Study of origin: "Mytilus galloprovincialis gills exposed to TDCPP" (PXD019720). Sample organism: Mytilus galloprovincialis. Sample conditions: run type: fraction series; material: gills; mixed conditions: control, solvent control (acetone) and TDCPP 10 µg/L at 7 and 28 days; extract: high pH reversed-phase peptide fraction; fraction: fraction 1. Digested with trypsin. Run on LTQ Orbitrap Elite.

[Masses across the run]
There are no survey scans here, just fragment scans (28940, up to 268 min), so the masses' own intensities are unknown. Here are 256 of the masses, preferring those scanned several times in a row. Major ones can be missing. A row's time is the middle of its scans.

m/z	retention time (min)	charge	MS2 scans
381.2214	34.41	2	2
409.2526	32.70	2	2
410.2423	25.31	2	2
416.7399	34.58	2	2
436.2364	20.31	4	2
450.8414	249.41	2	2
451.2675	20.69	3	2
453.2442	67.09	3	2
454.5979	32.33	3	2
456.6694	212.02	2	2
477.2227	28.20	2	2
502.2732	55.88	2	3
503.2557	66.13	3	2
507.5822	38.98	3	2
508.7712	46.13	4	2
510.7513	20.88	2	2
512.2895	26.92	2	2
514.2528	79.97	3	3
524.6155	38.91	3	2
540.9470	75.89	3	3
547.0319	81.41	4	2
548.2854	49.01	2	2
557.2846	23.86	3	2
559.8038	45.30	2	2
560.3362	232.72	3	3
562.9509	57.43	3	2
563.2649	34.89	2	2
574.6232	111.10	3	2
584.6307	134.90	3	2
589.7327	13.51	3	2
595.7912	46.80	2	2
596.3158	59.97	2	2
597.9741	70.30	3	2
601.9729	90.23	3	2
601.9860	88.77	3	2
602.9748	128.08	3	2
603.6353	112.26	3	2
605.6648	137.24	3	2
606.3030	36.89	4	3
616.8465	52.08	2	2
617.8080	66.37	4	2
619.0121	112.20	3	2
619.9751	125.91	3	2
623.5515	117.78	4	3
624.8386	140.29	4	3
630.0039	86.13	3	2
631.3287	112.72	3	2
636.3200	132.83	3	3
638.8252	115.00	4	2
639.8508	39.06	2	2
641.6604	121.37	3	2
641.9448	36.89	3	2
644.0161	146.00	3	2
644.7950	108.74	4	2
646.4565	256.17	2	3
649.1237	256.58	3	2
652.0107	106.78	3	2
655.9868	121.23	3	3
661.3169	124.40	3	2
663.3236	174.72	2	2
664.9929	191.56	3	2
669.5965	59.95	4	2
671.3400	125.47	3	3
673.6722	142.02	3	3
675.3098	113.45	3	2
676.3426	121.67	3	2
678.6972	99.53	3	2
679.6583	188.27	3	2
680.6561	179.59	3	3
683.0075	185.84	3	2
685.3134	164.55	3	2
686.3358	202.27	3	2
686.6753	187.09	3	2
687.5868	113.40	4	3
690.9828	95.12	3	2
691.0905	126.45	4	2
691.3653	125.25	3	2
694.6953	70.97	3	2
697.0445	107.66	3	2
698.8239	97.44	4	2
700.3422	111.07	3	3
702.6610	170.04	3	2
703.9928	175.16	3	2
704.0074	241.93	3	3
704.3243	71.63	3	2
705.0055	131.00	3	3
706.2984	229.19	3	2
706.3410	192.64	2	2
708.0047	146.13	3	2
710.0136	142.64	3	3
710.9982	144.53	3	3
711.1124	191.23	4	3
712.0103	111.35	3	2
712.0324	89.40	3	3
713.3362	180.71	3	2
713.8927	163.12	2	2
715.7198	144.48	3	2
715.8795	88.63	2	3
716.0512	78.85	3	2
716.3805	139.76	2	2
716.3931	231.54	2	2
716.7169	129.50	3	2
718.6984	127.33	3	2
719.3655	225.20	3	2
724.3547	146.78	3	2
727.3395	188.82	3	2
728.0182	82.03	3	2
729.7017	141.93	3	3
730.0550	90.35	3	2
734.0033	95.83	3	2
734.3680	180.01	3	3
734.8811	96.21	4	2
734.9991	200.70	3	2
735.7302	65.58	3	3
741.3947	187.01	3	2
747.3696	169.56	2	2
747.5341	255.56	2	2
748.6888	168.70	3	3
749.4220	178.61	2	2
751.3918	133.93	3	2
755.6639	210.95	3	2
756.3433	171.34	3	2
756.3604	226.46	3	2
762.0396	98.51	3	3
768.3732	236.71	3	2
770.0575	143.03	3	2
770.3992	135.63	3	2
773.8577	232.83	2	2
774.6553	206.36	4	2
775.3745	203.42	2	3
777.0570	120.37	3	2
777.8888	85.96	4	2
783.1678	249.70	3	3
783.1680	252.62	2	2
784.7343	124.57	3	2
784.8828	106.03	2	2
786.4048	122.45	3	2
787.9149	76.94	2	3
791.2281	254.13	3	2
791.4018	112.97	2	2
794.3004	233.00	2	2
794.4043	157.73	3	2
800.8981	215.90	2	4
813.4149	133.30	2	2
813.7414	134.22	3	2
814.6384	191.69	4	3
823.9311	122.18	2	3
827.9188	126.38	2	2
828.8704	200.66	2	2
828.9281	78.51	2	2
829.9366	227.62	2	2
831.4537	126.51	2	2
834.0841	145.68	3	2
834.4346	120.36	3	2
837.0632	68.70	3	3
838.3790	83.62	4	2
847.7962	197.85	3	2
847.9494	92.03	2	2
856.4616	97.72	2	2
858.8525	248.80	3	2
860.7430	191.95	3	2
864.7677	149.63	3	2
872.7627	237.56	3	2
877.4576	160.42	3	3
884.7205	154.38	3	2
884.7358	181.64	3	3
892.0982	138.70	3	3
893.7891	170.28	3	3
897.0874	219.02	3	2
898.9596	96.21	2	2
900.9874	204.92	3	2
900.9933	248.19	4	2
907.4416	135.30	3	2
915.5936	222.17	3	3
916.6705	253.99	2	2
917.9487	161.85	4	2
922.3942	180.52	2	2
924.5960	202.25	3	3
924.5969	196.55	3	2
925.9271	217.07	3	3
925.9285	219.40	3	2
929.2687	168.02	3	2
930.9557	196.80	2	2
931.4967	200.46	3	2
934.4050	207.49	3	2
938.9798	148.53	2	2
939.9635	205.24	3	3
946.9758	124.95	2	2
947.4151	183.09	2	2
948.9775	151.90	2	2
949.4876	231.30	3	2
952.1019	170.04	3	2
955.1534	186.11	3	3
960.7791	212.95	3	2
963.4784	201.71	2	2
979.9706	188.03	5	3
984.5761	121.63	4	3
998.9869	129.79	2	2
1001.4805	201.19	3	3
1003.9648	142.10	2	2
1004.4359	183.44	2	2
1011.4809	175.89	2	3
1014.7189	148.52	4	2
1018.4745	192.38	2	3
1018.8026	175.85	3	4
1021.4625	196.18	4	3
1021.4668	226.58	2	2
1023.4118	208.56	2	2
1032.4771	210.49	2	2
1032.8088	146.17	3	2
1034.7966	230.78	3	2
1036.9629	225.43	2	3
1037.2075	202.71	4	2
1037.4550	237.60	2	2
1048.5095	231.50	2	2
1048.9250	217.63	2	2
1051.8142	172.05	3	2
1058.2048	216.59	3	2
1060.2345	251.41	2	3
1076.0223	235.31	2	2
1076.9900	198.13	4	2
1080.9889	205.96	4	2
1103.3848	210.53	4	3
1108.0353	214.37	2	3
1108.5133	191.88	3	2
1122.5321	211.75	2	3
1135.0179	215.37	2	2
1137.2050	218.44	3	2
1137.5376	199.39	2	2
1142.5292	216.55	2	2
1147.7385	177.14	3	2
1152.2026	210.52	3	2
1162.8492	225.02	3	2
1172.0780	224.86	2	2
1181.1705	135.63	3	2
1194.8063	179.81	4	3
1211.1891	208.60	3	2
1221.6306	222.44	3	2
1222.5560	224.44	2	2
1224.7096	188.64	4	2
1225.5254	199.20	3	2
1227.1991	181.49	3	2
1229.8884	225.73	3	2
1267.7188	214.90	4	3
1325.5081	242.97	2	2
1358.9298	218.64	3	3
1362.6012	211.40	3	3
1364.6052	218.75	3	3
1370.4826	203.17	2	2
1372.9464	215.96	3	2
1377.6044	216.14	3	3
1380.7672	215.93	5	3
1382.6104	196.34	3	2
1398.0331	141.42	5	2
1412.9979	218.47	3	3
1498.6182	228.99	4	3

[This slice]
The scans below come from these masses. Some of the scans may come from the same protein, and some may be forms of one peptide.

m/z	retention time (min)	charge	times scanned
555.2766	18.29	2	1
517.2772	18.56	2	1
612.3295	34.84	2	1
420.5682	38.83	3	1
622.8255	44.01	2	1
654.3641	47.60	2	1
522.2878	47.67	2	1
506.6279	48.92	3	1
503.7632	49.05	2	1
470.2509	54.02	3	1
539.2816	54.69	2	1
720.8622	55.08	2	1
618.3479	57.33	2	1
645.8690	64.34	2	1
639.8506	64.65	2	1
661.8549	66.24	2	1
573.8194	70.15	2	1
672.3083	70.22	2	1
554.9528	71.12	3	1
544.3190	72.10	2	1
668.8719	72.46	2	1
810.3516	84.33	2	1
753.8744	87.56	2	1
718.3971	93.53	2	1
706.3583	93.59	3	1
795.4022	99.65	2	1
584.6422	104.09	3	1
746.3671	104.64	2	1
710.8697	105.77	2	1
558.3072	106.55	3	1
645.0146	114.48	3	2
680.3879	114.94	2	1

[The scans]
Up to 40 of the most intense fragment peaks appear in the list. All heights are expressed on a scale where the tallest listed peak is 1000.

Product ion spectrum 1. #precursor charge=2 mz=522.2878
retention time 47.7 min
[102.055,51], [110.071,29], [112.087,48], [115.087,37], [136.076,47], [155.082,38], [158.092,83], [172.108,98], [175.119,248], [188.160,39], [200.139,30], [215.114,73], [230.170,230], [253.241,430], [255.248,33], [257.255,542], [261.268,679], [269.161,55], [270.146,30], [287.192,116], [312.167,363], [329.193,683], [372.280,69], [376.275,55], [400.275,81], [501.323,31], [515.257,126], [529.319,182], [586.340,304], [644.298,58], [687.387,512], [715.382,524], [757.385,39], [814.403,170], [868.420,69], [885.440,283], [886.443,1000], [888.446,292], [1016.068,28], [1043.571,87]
Peptide call: (tmt)-GLEGEPGR (confidence 99%)
Protein: Collagen, type IV, alpha (MGAL_10B042321, A0A8B6CLB1)
Peak labels:
y3	329.193
b5	715.382
a5	687.387
y3-NH3	312.167
b4	586.340
y1	175.119
whole tag	230.170
b3	529.319
y5	515.257
b1	287.192
p	1043.571
y1-NH3	158.092
b2	400.275
y2-NH3	215.114
a2	372.280
y6	644.298
immonium E	102.055
immonium R-NH3	112.087
y7	757.385
a3	501.323

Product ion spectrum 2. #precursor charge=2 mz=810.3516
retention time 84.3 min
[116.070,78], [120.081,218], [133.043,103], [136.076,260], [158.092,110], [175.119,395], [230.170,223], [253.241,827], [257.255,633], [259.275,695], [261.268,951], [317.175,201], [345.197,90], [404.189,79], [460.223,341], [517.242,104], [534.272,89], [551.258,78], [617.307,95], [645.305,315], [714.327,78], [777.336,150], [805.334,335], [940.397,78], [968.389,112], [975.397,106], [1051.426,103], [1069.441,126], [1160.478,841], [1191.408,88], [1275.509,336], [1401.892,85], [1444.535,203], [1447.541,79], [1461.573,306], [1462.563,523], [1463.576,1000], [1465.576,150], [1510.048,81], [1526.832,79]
Peptide call: (tmt)-DDGQC(cam)YTFGGDR (confidence 99%)
Protein: Thioredoxin peroxidase (MGAL_10B074677, A0A8B6GQK5)
Peak labels:
y10	1160.478
y1	175.119
b2	460.223
y11	1275.509
b5	805.334
b4	645.305
immonium Y	136.076
whole tag	230.170
immonium F	120.081
a5	777.336
b7	1069.441
b6	968.389
y1-NH3	158.092
y8	975.397
b3	517.242
b7-H2O	1051.426
immonium C(cam)	133.043
a4	617.307
b1	345.197
y4	404.189
a6	940.397
y5	551.258

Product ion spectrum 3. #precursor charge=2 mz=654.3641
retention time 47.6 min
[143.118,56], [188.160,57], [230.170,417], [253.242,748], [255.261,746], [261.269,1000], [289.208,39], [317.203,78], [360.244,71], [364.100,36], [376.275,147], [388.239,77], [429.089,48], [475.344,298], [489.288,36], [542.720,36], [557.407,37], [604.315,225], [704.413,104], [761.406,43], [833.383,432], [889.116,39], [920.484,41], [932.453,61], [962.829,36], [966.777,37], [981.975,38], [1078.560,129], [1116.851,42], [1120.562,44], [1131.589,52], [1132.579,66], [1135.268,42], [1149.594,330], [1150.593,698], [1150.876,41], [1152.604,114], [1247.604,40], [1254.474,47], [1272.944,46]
Peptide call: (tmt)-SATDNDVK(tmt) (confidence 99%)
Protein: B box-type domain-containing protein (MGAL_10B069664, A0A8B6E723)
Peak labels:
b6	833.383
whole tag	230.170
y2	475.344
b4	604.315
y1	376.275
y4	704.413
b1	317.203
b2	388.239
a2	360.244
b7	932.453
y6	920.484
a1	289.208
b3	489.288

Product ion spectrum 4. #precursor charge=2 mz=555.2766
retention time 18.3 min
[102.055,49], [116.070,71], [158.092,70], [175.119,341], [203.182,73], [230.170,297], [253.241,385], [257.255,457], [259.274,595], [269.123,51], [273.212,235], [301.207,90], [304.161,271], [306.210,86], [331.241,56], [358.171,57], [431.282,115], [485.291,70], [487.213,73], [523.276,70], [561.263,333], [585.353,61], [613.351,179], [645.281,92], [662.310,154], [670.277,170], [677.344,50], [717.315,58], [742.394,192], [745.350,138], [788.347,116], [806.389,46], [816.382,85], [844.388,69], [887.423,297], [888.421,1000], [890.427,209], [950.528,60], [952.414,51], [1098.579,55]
Peptide call: (tmt)-AM(ox)TQEER (confidence 99%)
Protein: RNA helicase (MGAL_10B028600, A0A8B6HFM6)
Peak labels:
y1	175.119
y4	561.263
whole tag	230.170
y2	304.161
a1	273.212
b5-CH4SO	742.394
b4-CH4SO	613.351
y5	662.310
y6-CH4SO	745.350
y5-NH3	645.281
b1	301.207
b3-CH4SO	485.291
p-CH4SO^2	523.276
y1-NH3	158.092
b4	677.344
immonium E	102.055
b5	806.389

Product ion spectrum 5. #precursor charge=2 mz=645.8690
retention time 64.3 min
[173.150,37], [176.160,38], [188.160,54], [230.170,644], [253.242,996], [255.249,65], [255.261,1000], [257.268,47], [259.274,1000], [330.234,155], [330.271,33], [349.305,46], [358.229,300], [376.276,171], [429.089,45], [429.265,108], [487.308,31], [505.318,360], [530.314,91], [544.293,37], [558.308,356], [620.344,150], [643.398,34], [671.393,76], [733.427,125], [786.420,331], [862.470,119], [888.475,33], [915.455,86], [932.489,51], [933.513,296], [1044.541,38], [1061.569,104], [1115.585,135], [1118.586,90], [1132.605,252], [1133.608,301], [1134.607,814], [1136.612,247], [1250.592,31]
Peptide call: (tmt)-QAEIDEK(tmt) (confidence 99%)
Protein: Trichohyalin-plectin-homology domain-containing protein (MGAL_10B032297, A0A8B6CA14)
Peak labels:
whole tag	230.170
y2	505.318
b3	558.308
b5	786.420
b1	358.229
y6	933.513
y1	376.276
a1	330.234
y3	620.344
y4	733.427
y5	862.470
b2	429.265
a3	530.314
b6	915.455
b4	671.393
a4	643.398
y2-H2O	487.308

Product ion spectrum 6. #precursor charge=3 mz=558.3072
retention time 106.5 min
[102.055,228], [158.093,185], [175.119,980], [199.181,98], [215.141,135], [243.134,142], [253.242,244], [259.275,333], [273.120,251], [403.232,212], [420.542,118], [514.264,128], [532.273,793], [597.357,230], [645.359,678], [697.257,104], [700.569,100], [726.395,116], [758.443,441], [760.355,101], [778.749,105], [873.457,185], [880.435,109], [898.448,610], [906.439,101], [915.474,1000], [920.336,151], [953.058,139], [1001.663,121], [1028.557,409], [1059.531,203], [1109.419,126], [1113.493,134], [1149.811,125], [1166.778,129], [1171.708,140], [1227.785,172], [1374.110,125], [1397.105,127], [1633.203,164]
Peptide call: (tmt)-RVEEGDLLEIDR (confidence 99%)
Protein: LRAT domain-containing protein (AM593_07793, A0A3L5TUB6)
Peak labels:
b6	915.474
y1	175.119
y4	532.273
y5	645.359
b6-NH3	898.448
y6	758.443
b7	1028.557
y2-NH3	273.120
b3-NH3	597.357
immonium E	102.055
y3	403.232
y9	1059.531
y1-NH3	158.093
int(LE)	243.134
int(LE-CO)	215.141
y4-H2O	514.264
b4-NH3	726.395

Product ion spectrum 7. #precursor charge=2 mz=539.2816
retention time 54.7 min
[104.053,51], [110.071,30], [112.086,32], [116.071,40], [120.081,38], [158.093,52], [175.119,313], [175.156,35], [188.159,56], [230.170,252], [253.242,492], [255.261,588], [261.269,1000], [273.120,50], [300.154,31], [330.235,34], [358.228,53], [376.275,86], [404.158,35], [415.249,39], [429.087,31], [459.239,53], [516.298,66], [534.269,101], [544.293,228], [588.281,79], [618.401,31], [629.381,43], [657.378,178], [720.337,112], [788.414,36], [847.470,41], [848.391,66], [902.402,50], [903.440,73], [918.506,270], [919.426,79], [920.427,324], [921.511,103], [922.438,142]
Peptide call: (tmt)-QGELMDR (confidence 99%)
Protein: ER-derived vesicles protein (MGAL_10B086862, A0A8B6DHY5)
Peak labels:
y1	175.119
whole tag	230.170
b3	544.293
b4	657.378
y6	720.337
y4	534.269
b6	903.440
a3	516.298
b1	358.228
y1-NH3	158.093
immonium M	104.053
y2-NH3	273.120
a4	629.381
b2	415.249
b5	788.414
y3-NH3	404.158
a1	330.235
immonium R-NH3	112.086
int(GEL)	300.154

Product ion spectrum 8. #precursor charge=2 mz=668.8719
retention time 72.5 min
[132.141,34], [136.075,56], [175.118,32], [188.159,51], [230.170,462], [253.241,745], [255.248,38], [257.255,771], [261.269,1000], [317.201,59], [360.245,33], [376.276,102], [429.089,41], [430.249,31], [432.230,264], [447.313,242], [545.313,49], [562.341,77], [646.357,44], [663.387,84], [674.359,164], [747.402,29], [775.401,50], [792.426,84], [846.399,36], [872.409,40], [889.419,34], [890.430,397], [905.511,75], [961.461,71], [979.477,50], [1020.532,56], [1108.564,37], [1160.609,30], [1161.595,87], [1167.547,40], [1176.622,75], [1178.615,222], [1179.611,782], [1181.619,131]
Peptide call: (tmt)-SDLETDAK(tmt) (confidence 99%)
Protein: Receptor-interacting serine/threonine-protein kinase 1 (MGAL_10B040088, A0A8B6D6Q9)
Peak labels:
whole tag	230.170
b6	890.430
b2	432.230
y2	447.313
b4	674.359
y1	376.276
y5	792.426
y4	663.387
y3	562.341
y6	905.511
b7	961.461
b1	317.201
y7	1020.532
b5	775.401
b3	545.313
y4-NH3	646.357
b6-H2O	872.409

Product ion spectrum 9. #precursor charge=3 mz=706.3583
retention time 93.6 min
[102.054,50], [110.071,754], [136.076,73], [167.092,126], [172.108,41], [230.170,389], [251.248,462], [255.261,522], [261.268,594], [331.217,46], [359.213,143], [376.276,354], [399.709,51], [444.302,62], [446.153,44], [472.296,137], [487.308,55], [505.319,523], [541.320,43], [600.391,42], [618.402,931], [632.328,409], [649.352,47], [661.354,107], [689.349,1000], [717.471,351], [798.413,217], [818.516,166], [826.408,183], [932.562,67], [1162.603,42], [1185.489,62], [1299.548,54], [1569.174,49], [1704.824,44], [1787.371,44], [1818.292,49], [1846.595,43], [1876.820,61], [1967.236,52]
Peptide call: (tmt)-ELC(cam)GHEDDNTVLEK(tmt) (confidence 99%)
Protein: U-box domain-containing protein (MGAL_10B000890, A0A8B6HT28)
Peak labels:
b4	689.349
y3	618.402
immonium H	110.071
y2	505.319
b3	632.328
whole tag	230.170
y1	376.276
y4	717.471
a5	798.413
b5	826.408
y5	818.516
b1	359.213
b2	472.296
a4	661.354
y6	932.562
a2	444.302
y2-H2O	487.308
b9	1299.548
immonium E	102.054
a1	331.217
int(DDNT)	446.153
y3-H2O	600.391

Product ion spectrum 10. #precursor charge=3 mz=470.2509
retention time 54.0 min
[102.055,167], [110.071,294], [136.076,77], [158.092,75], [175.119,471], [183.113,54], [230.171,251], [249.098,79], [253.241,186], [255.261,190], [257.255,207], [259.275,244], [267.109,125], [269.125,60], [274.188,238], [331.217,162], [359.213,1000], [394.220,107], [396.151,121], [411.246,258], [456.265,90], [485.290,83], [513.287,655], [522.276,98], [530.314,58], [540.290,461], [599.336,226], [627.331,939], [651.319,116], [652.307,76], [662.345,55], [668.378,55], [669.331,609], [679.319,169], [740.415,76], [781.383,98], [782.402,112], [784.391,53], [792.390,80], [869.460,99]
Peptide call: (tmt)-EPGNLEEHVR (confidence 99%)
Protein: Calponin-homology (CH) domain-containing protein (MGAL_10B049291, A0A8B6DES3)
Peak labels:
b1	359.213
b4	627.331
b3	513.287
y5	669.331
y1	175.119
y4	540.290
immonium H	110.071
y3	411.246
whole tag	230.171
y2	274.188
a4	599.336
immonium E	102.055
a1	331.217
int(EH)	267.109
int(EEH)	396.151
y5-H2O	651.319
y3-NH3	394.220
b6	869.460
y4-H2O	522.276
b2	456.265
a3	485.290
int(EH-H2O)	249.098
y5-NH3	652.307
b5	740.415
y1-NH3	158.092
int(PGN)	269.125

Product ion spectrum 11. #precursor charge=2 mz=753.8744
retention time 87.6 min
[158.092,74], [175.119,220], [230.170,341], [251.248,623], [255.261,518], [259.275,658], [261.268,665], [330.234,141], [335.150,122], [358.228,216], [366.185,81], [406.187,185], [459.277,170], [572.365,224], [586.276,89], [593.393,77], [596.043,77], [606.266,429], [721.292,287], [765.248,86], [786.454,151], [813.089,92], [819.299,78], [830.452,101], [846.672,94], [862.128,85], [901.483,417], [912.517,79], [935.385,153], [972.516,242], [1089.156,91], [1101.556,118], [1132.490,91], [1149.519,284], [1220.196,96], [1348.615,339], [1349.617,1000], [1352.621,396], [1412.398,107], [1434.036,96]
Peptide call: (tmt)-QTLVDDAEAC(cam)R (confidence 99%)
Protein: Dynein heavy chain, axonemal (MGAL_10B085544, A0A8B6FT09)
Peak labels:
y5	606.266
b6	901.483
whole tag	230.170
y6	721.292
y10	1149.519
b7	972.516
b3	572.365
y1	175.119
b1	358.228
y3	406.187
b2	459.277
y8	935.385
b5	786.454
a1	330.234
y2	335.150
b8	1101.556
y10-NH3	1132.490
y7-NH3	819.299
y1-NH3	158.092

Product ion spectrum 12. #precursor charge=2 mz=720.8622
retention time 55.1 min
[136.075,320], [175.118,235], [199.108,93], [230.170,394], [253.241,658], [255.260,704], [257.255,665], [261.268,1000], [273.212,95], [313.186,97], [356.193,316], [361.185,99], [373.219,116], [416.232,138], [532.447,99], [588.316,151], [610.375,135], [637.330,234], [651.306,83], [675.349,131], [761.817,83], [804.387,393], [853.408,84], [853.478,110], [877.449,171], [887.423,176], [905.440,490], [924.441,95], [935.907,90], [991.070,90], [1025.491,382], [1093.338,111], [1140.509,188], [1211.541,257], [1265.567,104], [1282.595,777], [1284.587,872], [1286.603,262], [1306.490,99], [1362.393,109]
Peptide call: (tmt)-ADTASETYPTR (confidence 99%)
Protein: protein-disulfide reductase (AM593_04904, A0A3L5TTJ6)
Peak labels:
b7	905.440
whole tag	230.170
b6	804.387
y9	1025.491
immonium Y	136.075
y3-NH3	356.193
y1	175.118
y5	637.330
y10	1140.509
b7-H2O	887.423
a7	877.449
b4	588.316
b2	416.232
b5	675.349
y3	373.219
a1	273.212
y8	924.441
y7	853.408

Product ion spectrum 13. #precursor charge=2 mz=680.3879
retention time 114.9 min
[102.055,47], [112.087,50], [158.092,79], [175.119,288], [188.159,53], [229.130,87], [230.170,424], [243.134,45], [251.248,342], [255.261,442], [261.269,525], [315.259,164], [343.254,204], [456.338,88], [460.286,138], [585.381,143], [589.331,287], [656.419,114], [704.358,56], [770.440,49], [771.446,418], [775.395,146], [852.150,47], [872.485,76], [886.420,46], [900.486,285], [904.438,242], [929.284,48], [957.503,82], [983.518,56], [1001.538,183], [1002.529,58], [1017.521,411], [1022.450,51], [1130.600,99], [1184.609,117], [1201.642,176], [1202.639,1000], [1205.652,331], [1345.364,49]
Peptide call: (tmt)-LIEADETLAR (confidence 99%)
Protein: Receptor-interacting serine/threonine-protein kinase 1 (MGAL_10B040088, A0A8B6D6Q9)
Peak labels:
whole tag	230.170
b5	771.446
y9	1017.521
y1	175.119
y5	589.331
b6	900.486
y8	904.438
b1	343.254
b7	1001.538
a1	315.259
y7	775.395
b3	585.381
y4	460.286
b4	656.419
b2	456.338
y2-NH3	229.130
y1-NH3	158.092
y6	704.358
b7-H2O	983.518
immonium R-NH3	112.087
immonium E	102.055
y8-H2O	886.420
int(IE)	243.134

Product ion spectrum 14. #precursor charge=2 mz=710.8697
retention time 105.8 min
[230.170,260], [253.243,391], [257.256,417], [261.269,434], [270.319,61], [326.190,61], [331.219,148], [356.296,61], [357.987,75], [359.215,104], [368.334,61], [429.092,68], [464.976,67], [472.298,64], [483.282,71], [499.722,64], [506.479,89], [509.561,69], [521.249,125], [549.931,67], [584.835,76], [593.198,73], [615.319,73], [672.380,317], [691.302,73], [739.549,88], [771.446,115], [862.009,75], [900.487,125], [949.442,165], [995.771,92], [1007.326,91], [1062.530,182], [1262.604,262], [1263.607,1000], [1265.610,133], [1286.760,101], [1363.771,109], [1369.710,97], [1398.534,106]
Peptide call: (tmt)-ELAEVEQMSR (confidence 98%)
Protein: Calponin-homology (CH) domain-containing protein (MGAL_10B049291, A0A8B6DES3)
Peak labels:
b4	672.380
whole tag	230.170
y9	1062.530
y8	949.442
a1	331.219
b6	900.487
y4	521.249
b5	771.446
b1	359.215
b2	472.298

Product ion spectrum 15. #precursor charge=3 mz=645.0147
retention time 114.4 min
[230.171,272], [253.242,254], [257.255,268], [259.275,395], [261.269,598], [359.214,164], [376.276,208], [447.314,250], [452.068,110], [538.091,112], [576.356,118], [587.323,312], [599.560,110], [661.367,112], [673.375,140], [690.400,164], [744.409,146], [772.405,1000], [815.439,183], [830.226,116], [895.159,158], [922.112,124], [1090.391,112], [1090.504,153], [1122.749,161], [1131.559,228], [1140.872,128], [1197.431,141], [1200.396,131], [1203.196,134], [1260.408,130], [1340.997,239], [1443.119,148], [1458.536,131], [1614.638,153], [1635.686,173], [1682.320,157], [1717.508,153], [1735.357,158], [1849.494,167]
Peptide call: (tmt)-ELDGQITDAANEAK(tmt) (confidence 99%)
Protein: Dynein heavy chain, axonemal (MGAL_10B085544, A0A8B6FT09)
Peak labels:
b5	772.405
b3	587.323
whole tag	230.171
y2	447.314
y1	376.276
y4	690.400
b1	359.214
y5-NH3	744.409
y4-NH3	673.375
y3	576.356

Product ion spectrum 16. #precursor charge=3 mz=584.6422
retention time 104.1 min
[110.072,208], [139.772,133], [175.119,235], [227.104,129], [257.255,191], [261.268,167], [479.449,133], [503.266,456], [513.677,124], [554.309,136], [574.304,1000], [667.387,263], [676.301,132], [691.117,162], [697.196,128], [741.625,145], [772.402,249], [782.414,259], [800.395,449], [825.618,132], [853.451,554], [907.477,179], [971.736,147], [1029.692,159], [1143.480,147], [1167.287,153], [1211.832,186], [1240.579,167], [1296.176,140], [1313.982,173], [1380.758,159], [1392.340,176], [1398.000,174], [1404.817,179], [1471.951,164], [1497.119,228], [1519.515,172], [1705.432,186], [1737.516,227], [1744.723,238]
Peptide call: (tmt)-SGEAPEVADIIHER (confidence 99%)
Protein: Uncharacterized protein (MGAL_10B062921, A0A8B6F418)
Peak labels:
b4	574.304
y7	853.451
b3	503.266
b6	800.395
y5	667.387
y6	782.414
a6	772.402
y1	175.119
immonium H	110.072
y4	554.309
int(PE)	227.104

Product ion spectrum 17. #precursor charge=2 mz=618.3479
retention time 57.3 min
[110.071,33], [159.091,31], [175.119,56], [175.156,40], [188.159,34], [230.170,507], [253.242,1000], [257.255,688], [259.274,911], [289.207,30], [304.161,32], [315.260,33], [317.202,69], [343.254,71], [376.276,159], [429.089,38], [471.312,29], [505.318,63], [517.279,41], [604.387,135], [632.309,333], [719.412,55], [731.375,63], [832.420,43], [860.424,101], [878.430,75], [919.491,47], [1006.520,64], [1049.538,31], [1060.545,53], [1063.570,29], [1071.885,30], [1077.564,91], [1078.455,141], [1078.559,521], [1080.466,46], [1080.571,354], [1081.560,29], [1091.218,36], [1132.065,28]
Peptide call: (tmt)-SAEDVEK(tmt) (confidence 98%)
Protein: Uncharacterized protein (MGAL_10B024051, A0A8B6H8Q8)
Peak labels:
whole tag	230.170
b4	632.309
y1	376.276
y3	604.387
b6	860.424
b1	317.202
y2	505.318
b5	731.375
y4	719.412
y6	919.491
a6	832.420
b3	517.279
a1	289.207

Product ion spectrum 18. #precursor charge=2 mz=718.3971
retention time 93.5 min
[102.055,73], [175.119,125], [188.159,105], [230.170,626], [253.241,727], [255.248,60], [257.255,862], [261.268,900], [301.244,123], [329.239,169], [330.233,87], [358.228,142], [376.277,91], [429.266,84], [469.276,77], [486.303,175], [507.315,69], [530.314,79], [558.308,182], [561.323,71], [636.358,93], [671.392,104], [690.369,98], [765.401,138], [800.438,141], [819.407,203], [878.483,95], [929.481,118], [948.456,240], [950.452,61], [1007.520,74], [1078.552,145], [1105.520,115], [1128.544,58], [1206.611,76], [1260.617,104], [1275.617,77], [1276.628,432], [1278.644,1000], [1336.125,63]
Peptide call: (tmt)-QAEIEEMK(tmt) (confidence 99%)
Protein: U-box domain-containing protein (MGAL_10B000890, A0A8B6HT28)
Peak labels:
whole tag	230.170
b3	558.308
b1	358.228
b5	800.438
y4	765.401
b6	929.481
b4	671.392
y5	878.483
y3	636.358
y1	376.277
a1	330.233
b2	429.266
a3	530.314
y6	1007.520
immonium E	102.055
y2	507.315

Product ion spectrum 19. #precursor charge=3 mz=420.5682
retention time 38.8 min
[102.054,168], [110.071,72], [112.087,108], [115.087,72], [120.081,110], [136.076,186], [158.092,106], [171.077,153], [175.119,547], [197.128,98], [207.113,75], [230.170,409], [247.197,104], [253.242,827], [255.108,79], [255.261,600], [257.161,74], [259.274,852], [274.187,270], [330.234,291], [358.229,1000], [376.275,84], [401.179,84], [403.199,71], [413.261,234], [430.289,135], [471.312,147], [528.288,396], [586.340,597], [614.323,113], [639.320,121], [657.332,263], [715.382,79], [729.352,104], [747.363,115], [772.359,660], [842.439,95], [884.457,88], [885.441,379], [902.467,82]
Peptide call: (tmt)-QIDEDRVR (confidence 99%)
Protein: Trichohyalin-plectin-homology domain-containing protein (MGAL_10B032297, A0A8B6CA14)
Peak labels:
b1	358.229
y6-NH3	772.359
b3	586.340
y1	175.119
whole tag	230.170
y4-NH3	528.288
y7-NH3	885.441
a1	330.234
y2	274.187
y5-NH3	657.332
y3-NH3	413.261
immonium E	102.054
b2	471.312
y3	430.289
immonium R-NH3	112.087
y1-NH3	158.092
y7-H2O	884.457
int(EDR)	401.179
y7	902.467
b4	715.382
y2-NH3	257.161

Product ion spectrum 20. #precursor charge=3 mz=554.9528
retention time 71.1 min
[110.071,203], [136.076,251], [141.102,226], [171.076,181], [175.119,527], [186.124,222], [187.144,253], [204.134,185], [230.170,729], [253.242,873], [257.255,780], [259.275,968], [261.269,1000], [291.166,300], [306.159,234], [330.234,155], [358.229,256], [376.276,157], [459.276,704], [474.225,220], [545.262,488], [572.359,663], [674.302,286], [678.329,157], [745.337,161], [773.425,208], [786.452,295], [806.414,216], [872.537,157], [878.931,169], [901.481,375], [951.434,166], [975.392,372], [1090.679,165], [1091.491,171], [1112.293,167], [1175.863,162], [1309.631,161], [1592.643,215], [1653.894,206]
Compared with scan 11, this peptide measures about 156.10 Da heavier. Shared peaks include scan 11's b1, b2, b3, b5, b6 and y1. Moved by the same mass: that scan's y8 to 1091.491 (y9 here).
Peptide call: (tmt)-QTLVDDAEAC(cam)RR (confidence 99%)
Protein: Dynein heavy chain, axonemal (MGAL_10B085544, A0A8B6FT09)
Peak labels:
whole tag	230.170
b2	459.276
b3	572.359
y1	175.119
y4-NH3	545.262
b6	901.481
y8-NH3	975.392
b5	786.452
y5-NH3	674.302
b1	358.229
y3-NH3	474.225
y9	1091.491
y6-NH3	745.337
a1	330.234

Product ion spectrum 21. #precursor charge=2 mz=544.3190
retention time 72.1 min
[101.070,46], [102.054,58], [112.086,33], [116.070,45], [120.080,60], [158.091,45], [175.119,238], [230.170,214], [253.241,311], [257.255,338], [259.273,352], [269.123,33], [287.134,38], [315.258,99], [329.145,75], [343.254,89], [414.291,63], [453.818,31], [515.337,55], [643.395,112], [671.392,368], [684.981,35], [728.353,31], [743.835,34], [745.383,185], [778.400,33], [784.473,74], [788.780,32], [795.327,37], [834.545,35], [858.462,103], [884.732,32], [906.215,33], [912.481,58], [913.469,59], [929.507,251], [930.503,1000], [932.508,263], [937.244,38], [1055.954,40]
Peptide call: (tmt)-IAEQIER (confidence 70%)
Protein: 14-3-3 protein gamma/eta (MGAL_10B084759, A0A8B6CDR3), if the peptide is right
Peak labels:
b4	671.392
y1	175.119
whole tag	230.170
y6	745.383
a4	643.395
a1	315.258
b1	343.254
int(AEQ)	329.145
b5	784.473
b2	414.291
immonium E	102.054
a3	515.337
immonium Q	101.070
y1-NH3	158.091
y2-NH3	287.134
immonium R-NH3	112.086
y6-NH3	728.353

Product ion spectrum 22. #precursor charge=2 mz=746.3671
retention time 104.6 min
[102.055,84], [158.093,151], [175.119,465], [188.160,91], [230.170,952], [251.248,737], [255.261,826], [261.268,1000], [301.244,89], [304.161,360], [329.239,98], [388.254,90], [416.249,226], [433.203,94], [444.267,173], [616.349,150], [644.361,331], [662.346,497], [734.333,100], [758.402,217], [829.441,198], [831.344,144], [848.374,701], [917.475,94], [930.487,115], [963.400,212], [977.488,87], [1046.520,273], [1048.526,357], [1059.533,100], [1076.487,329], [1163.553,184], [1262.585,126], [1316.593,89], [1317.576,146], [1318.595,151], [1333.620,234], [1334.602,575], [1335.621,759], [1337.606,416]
Peptide call: (tmt)-WLDNATEEER (confidence 99%)
Protein: Uncharacterized protein (MGAL_10B033650, A0A8B6G177)
Peak labels:
whole tag	230.170
y7	848.374
y1	175.119
y2	304.161
b3	644.361
y9	1076.487
b1	416.249
b4	758.402
y8	963.400
b5	829.441
y1-NH3	158.093
y7-NH3	831.344
b6	930.487
b7	1059.533
y6	734.333
y3	433.203
a1	388.254
immonium E	102.055
Probably mixed in: (tmt)-VDATVDSELASR (2+), giving b2 444.267, b4 616.349, y6 662.346, b7 917.475, y9 977.488, b8 1046.520, y10 1048.526, y11 1163.553

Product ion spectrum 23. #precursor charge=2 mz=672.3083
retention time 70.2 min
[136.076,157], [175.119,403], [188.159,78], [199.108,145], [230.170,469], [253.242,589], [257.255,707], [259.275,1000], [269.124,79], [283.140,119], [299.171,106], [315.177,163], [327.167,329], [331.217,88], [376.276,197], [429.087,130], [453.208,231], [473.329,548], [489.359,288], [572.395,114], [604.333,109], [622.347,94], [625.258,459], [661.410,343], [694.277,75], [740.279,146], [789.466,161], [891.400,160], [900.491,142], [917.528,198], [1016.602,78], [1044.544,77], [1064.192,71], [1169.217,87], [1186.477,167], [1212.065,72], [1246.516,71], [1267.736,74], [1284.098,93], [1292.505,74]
Peptide call: (tmt)-TLC(cam)N(deam)GDYDR (confidence 99%)
Protein: Copine-8 (MGAL_10B008809, A0A8B6FRD8)
Peak labels:
whole tag	230.170
y5	625.258
y1	175.119
y3	453.208
b6	891.400
immonium Y	136.076
y6	740.279
b3	604.333
b1	331.217

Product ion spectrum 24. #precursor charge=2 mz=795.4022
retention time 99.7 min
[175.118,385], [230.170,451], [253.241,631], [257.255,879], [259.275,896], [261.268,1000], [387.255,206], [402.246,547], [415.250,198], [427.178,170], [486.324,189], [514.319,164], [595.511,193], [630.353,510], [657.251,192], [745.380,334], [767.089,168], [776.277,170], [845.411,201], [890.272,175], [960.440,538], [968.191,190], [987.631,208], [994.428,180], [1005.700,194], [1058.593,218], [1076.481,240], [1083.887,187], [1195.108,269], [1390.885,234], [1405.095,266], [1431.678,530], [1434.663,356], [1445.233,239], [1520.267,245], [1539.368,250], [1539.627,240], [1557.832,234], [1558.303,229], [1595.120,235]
Peptide call: (tmt)-GQVSEDDLDNLR (confidence 99%)
Protein: DNA-repair protein XRCC4 (MGAL_10B091545, A0A8B6EY82)
Peak labels:
y3	402.246
b7	960.440
y5	630.353
whole tag	230.170
y1	175.118
y6	745.380
y9	1076.481
a2	387.255
b6	845.411
b2	415.250
a3	486.324
b3	514.319

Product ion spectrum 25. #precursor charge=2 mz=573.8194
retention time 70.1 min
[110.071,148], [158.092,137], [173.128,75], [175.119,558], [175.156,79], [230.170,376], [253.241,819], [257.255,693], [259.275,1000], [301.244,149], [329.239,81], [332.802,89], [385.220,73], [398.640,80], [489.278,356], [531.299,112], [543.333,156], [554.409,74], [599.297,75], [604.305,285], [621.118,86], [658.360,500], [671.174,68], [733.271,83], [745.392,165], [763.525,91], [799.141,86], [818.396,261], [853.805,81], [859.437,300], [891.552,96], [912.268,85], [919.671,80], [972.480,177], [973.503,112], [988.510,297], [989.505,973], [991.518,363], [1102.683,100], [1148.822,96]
Peptide call: (tmt)-VVDDSNLR (confidence 99%)
Protein: Uncharacterized protein (MGAL_10B029245, A0A8B6F6B7)
Peak labels:
y1	175.119
b4	658.360
whole tag	230.170
y4	489.278
b6	859.437
y5	604.305
y7	818.396
b5	745.392
b3	543.333
a1	301.244
y1-NH3	158.092
b1	329.239
y3-NH3	385.220

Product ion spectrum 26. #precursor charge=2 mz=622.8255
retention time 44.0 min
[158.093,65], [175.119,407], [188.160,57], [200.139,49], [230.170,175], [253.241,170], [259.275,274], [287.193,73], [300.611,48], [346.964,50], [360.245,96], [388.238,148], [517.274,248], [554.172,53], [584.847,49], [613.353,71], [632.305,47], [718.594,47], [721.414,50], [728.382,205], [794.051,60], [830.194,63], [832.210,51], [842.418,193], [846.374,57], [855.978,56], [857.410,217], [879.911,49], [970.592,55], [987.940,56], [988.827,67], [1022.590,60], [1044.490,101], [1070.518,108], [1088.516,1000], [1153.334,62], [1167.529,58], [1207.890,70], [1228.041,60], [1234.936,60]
Peptide call: (tmt)-GTPQDNIDR (confidence 99%)
Protein: Phospholipase A2 (MGAL_10B049017, A0A8B6FZU3)
Peak labels:
y1	175.119
y4	517.274
y7	857.410
b5	728.382
b6	842.418
whole tag	230.170
b2	388.238
b8	1070.518
a2	360.245
b1	287.193
b4	613.353
y1-NH3	158.093
y5	632.305

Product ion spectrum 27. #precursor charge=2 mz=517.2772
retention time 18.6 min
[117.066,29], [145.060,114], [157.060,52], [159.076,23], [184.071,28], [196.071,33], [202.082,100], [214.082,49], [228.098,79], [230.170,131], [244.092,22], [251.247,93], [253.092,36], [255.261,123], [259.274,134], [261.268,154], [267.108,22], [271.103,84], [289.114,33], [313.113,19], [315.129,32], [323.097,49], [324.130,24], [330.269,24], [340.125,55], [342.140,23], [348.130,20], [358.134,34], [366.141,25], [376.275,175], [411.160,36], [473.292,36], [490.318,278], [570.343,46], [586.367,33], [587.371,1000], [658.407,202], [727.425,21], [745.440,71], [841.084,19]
Peptide call: SGGSSAPNK(tmt) (confidence 99%)
Protein: calcium/calmodulin-dependent protein kinase (MGAL_10B033051, A0A8B6CT41)
Peak labels:
y3	587.371
y2	490.318
y4	658.407
y1	376.275
whole tag	230.170
b2	145.060
b3	202.082
b4-H2O	271.103
y5	745.440
y3-NH3	570.343
y2-NH3	473.292
b5-H2O	358.134
b4	289.114
a2	117.066
b3-H2O	184.071
int(SA)	159.076
y5-H2O	727.425

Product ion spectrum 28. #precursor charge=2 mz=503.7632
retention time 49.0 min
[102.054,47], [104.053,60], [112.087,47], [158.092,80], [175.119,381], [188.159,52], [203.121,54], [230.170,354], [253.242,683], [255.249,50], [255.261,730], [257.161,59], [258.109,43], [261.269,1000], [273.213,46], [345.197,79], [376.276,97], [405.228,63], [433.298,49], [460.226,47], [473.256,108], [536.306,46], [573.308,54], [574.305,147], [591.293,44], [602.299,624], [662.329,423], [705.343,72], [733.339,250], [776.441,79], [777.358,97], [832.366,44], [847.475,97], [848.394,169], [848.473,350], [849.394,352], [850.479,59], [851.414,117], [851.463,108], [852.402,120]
Peptide call: (tmt)-DAGEMVR (confidence 99%)
Protein: U-box domain-containing protein (MGAL_10B000890, A0A8B6HT28)
Peak labels:
b4	602.299
y6	662.329
y1	175.119
whole tag	230.170
b5	733.339
a4	574.305
b3	473.256
y1-NH3	158.092
b1	345.197
a5	705.343
y3	405.228
immonium M	104.053
y2-NH3	257.161
immonium R-NH3	112.087
immonium E	102.054
y5	591.293
int(AGE)	258.109

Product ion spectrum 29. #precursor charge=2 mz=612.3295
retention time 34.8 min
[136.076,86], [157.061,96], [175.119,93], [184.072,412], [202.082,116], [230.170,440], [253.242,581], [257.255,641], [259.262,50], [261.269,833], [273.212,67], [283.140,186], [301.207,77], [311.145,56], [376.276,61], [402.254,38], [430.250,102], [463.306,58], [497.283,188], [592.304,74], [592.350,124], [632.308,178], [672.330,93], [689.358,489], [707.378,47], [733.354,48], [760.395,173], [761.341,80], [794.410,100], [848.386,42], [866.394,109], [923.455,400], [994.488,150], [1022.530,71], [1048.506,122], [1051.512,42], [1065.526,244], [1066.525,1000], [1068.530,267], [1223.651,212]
Peptide call: (tmt)-AESDESK(tmt) (confidence 99%)
Protein: 14-3-3 protein gamma/eta (MGAL_10B084759, A0A8B6CDR3)
Peak labels:
whole tag	230.170
y6	923.455
p	1223.651
b4	632.308
y3	592.350
b2	430.250
y5	794.410
b1	301.207
a1	273.212
y1	376.276
y2	463.306
y4	707.378
b6	848.386
a2	402.254

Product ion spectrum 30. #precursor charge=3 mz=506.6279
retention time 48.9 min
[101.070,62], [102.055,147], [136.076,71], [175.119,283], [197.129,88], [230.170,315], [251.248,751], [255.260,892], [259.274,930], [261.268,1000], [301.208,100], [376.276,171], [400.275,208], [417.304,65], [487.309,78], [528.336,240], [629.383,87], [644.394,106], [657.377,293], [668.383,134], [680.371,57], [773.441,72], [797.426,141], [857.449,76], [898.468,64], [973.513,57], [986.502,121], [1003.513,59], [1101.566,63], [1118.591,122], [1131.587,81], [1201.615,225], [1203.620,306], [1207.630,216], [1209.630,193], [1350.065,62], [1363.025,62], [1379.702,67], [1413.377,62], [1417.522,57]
Peptide call: (tmt)-AVQEAEEK(tmt)R (confidence 99%)
Protein: Trichohyalin-plectin-homology domain-containing protein (MGAL_10B032297, A0A8B6CA14)
Peak labels:
whole tag	230.170
b4	657.377
y1	175.119
b3	528.336
b2	400.275
immonium E	102.055
y7	1118.591
b7	986.502
y3-NH3	644.394
b1	301.208
a4	629.383
b6	857.449
y4-NH3	773.441
y7-NH3	1101.566
immonium Q	101.070
y6-NH3	973.513

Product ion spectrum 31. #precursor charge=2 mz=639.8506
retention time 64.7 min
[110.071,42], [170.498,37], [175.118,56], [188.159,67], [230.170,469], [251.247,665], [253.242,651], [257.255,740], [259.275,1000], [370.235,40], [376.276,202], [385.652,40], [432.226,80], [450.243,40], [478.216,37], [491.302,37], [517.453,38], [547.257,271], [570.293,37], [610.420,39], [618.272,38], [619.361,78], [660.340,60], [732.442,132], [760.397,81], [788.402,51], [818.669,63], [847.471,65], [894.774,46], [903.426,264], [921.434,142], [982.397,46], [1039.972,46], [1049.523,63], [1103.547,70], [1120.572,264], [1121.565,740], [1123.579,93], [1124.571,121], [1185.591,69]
Peptide call: (tmt)-SDDLQDK(tmt) (confidence 75%)
Protein: CYRIA/CYRIB Rac1 binding domain-containing protein (MGAL_10B050588, A0A8B6FTK4), if the peptide is right
Peak labels:
whole tag	230.170
b3	547.257
b6	903.426
y1	376.276
y4	732.442
b2	432.226
y3	619.361
y5	847.471
b4	660.340
b5	788.402
y2	491.302

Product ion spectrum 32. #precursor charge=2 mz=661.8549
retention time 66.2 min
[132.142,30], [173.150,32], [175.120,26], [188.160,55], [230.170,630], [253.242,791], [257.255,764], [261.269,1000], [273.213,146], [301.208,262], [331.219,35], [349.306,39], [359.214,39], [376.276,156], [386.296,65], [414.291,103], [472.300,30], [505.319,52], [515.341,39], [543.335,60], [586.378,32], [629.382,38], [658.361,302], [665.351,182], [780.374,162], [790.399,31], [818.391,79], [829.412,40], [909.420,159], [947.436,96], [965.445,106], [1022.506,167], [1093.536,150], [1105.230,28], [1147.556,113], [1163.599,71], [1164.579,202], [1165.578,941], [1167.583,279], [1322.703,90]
Peptide call: (tmt)-AIEDC(cam)EK(tmt) (confidence 99%)
Protein: Small glutamine-rich tetratricopeptide repeat-containing protein alpha (MGAL_10B065949, A0A8B6BW66)
Peak labels:
whole tag	230.170
b4	658.361
b1	301.208
y3	665.351
y6	1022.506
y4	780.374
y5	909.420
y1	376.276
a1	273.213
b2	414.291
b6	947.436
p	1322.703
b5	818.391
a2	386.296
b3	543.335
y2	505.319
a3	515.341
a5	790.399

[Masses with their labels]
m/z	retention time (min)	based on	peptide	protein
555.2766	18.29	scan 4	(tmt)-AM(ox)TQEER	RNA helicase (A0A8B6HFM6)
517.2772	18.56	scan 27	SGGSSAPNK(tmt)	calcium/calmodulin-dependent protein kinase (A0A8B6CT41)
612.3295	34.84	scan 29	(tmt)-AESDESK(tmt)	14-3-3 protein gamma/eta (A0A8B6CDR3)
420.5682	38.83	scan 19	(tmt)-QIDEDRVR	Trichohyalin-plectin-homology domain-containing protein (A0A8B6CA14)
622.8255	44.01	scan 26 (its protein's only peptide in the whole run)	(tmt)-GTPQDNIDR	Phospholipase A2 (A0A8B6FZU3) (rests on one peptide)
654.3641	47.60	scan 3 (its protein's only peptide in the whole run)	(tmt)-SATDNDVK(tmt)	B box-type domain-containing protein (A0A8B6E723) (rests on one peptide)
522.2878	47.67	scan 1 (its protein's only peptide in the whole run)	(tmt)-GLEGEPGR	Collagen, type IV, alpha (A0A8B6CLB1) (rests on one peptide)
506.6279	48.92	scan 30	(tmt)-AVQEAEEK(tmt)R	Trichohyalin-plectin-homology domain-containing protein (A0A8B6CA14)
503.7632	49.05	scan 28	(tmt)-DAGEMVR	U-box domain-containing protein (A0A8B6HT28)
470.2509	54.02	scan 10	(tmt)-EPGNLEEHVR	Calponin-homology (CH) domain-containing protein (A0A8B6DES3)
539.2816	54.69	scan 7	(tmt)-QGELMDR	ER-derived vesicles protein (A0A8B6DHY5)
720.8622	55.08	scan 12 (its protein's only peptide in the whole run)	(tmt)-ADTASETYPTR	protein-disulfide reductase (A0A3L5TTJ6) (rests on one peptide)
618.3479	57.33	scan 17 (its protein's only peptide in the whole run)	(tmt)-SAEDVEK(tmt)	Uncharacterized protein (A0A8B6H8Q8) (rests on one peptide)
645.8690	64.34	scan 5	(tmt)-QAEIDEK(tmt)	Trichohyalin-plectin-homology domain-containing protein (A0A8B6CA14)
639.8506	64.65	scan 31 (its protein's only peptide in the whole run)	(tmt)-SDDLQDK(tmt) (uncertain)	CYRIA/CYRIB Rac1 binding domain-containing protein (A0A8B6FTK4), if the peptide is right (rests on one peptide)
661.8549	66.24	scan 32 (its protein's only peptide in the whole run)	(tmt)-AIEDC(cam)EK(tmt)	Small glutamine-rich tetratricopeptide repeat-containing protein alpha (A0A8B6BW66) (rests on one peptide)
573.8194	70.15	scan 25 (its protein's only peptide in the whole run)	(tmt)-VVDDSNLR	Uncharacterized protein (A0A8B6F6B7) (rests on one peptide)
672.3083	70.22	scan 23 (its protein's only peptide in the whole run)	(tmt)-TLC(cam)N(deam)GDYDR	Copine-8 (A0A8B6FRD8) (rests on one peptide)
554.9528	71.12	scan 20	(tmt)-QTLVDDAEAC(cam)RR	Dynein heavy chain, axonemal (A0A8B6FT09)
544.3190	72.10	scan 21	(tmt)-IAEQIER (uncertain)	14-3-3 protein gamma/eta (A0A8B6CDR3), if the peptide is right
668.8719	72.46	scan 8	(tmt)-SDLETDAK(tmt)	Receptor-interacting serine/threonine-protein kinase 1 (A0A8B6D6Q9)
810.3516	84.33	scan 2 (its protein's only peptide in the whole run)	(tmt)-DDGQC(cam)YTFGGDR	Thioredoxin peroxidase (A0A8B6GQK5) (rests on one peptide)
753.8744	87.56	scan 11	(tmt)-QTLVDDAEAC(cam)R	Dynein heavy chain, axonemal (A0A8B6FT09)
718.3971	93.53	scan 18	(tmt)-QAEIEEMK(tmt)	U-box domain-containing protein (A0A8B6HT28)
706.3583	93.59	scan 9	(tmt)-ELC(cam)GHEDDNTVLEK(tmt)	U-box domain-containing protein (A0A8B6HT28)
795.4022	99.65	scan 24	(tmt)-GQVSEDDLDNLR	DNA-repair protein XRCC4 (A0A8B6EY82)
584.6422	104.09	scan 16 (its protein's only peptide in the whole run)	(tmt)-SGEAPEVADIIHER	Uncharacterized protein (A0A8B6F418) (rests on one peptide)
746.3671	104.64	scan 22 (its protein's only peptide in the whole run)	(tmt)-WLDNATEEER	Uncharacterized protein (A0A8B6G177) (rests on one peptide)
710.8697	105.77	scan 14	(tmt)-ELAEVEQMSR	Calponin-homology (CH) domain-containing protein (A0A8B6DES3)
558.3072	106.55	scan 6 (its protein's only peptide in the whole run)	(tmt)-RVEEGDLLEIDR	LRAT domain-containing protein (A0A3L5TUB6) (rests on one peptide)
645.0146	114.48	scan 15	(tmt)-ELDGQITDAANEAK(tmt)	Dynein heavy chain, axonemal (A0A8B6FT09)
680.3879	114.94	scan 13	(tmt)-LIEADETLAR	Receptor-interacting serine/threonine-protein kinase 1 (A0A8B6D6Q9)

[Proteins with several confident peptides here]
- Scans 5, 19 and 30: 3 peptides of Trichohyalin-plectin-homology domain-containing protein (MGAL_10B032297, A0A8B6CA14). These scans cover residues 57-64, 67-73 and 346-354 of its 552 residues.
- Scans 8 and 13: 2 peptides of Receptor-interacting serine/threonine-protein kinase 1 (MGAL_10B040088, A0A8B6D6Q9). These scans cover residues 431-440 and 874-881 of its 1051 residues.
- Scans 9, 18 and 28: 3 peptides of U-box domain-containing protein (MGAL_10B000890, A0A8B6HT28). These scans cover residues 185-192, 236-249 and 892-898 of its 1065 residues.
- Scans 10 and 14: 2 peptides of Calponin-homology (CH) domain-containing protein (MGAL_10B049291, A0A8B6DES3). These scans cover residues 178-187 and 671-680 of its 2784 residues.
- Scans 11, 15 and 20: 3 peptides of Dynein heavy chain, axonemal (MGAL_10B085544, A0A8B6FT09). These scans cover residues 389-402 and 3482-3493 of its 4635 residues.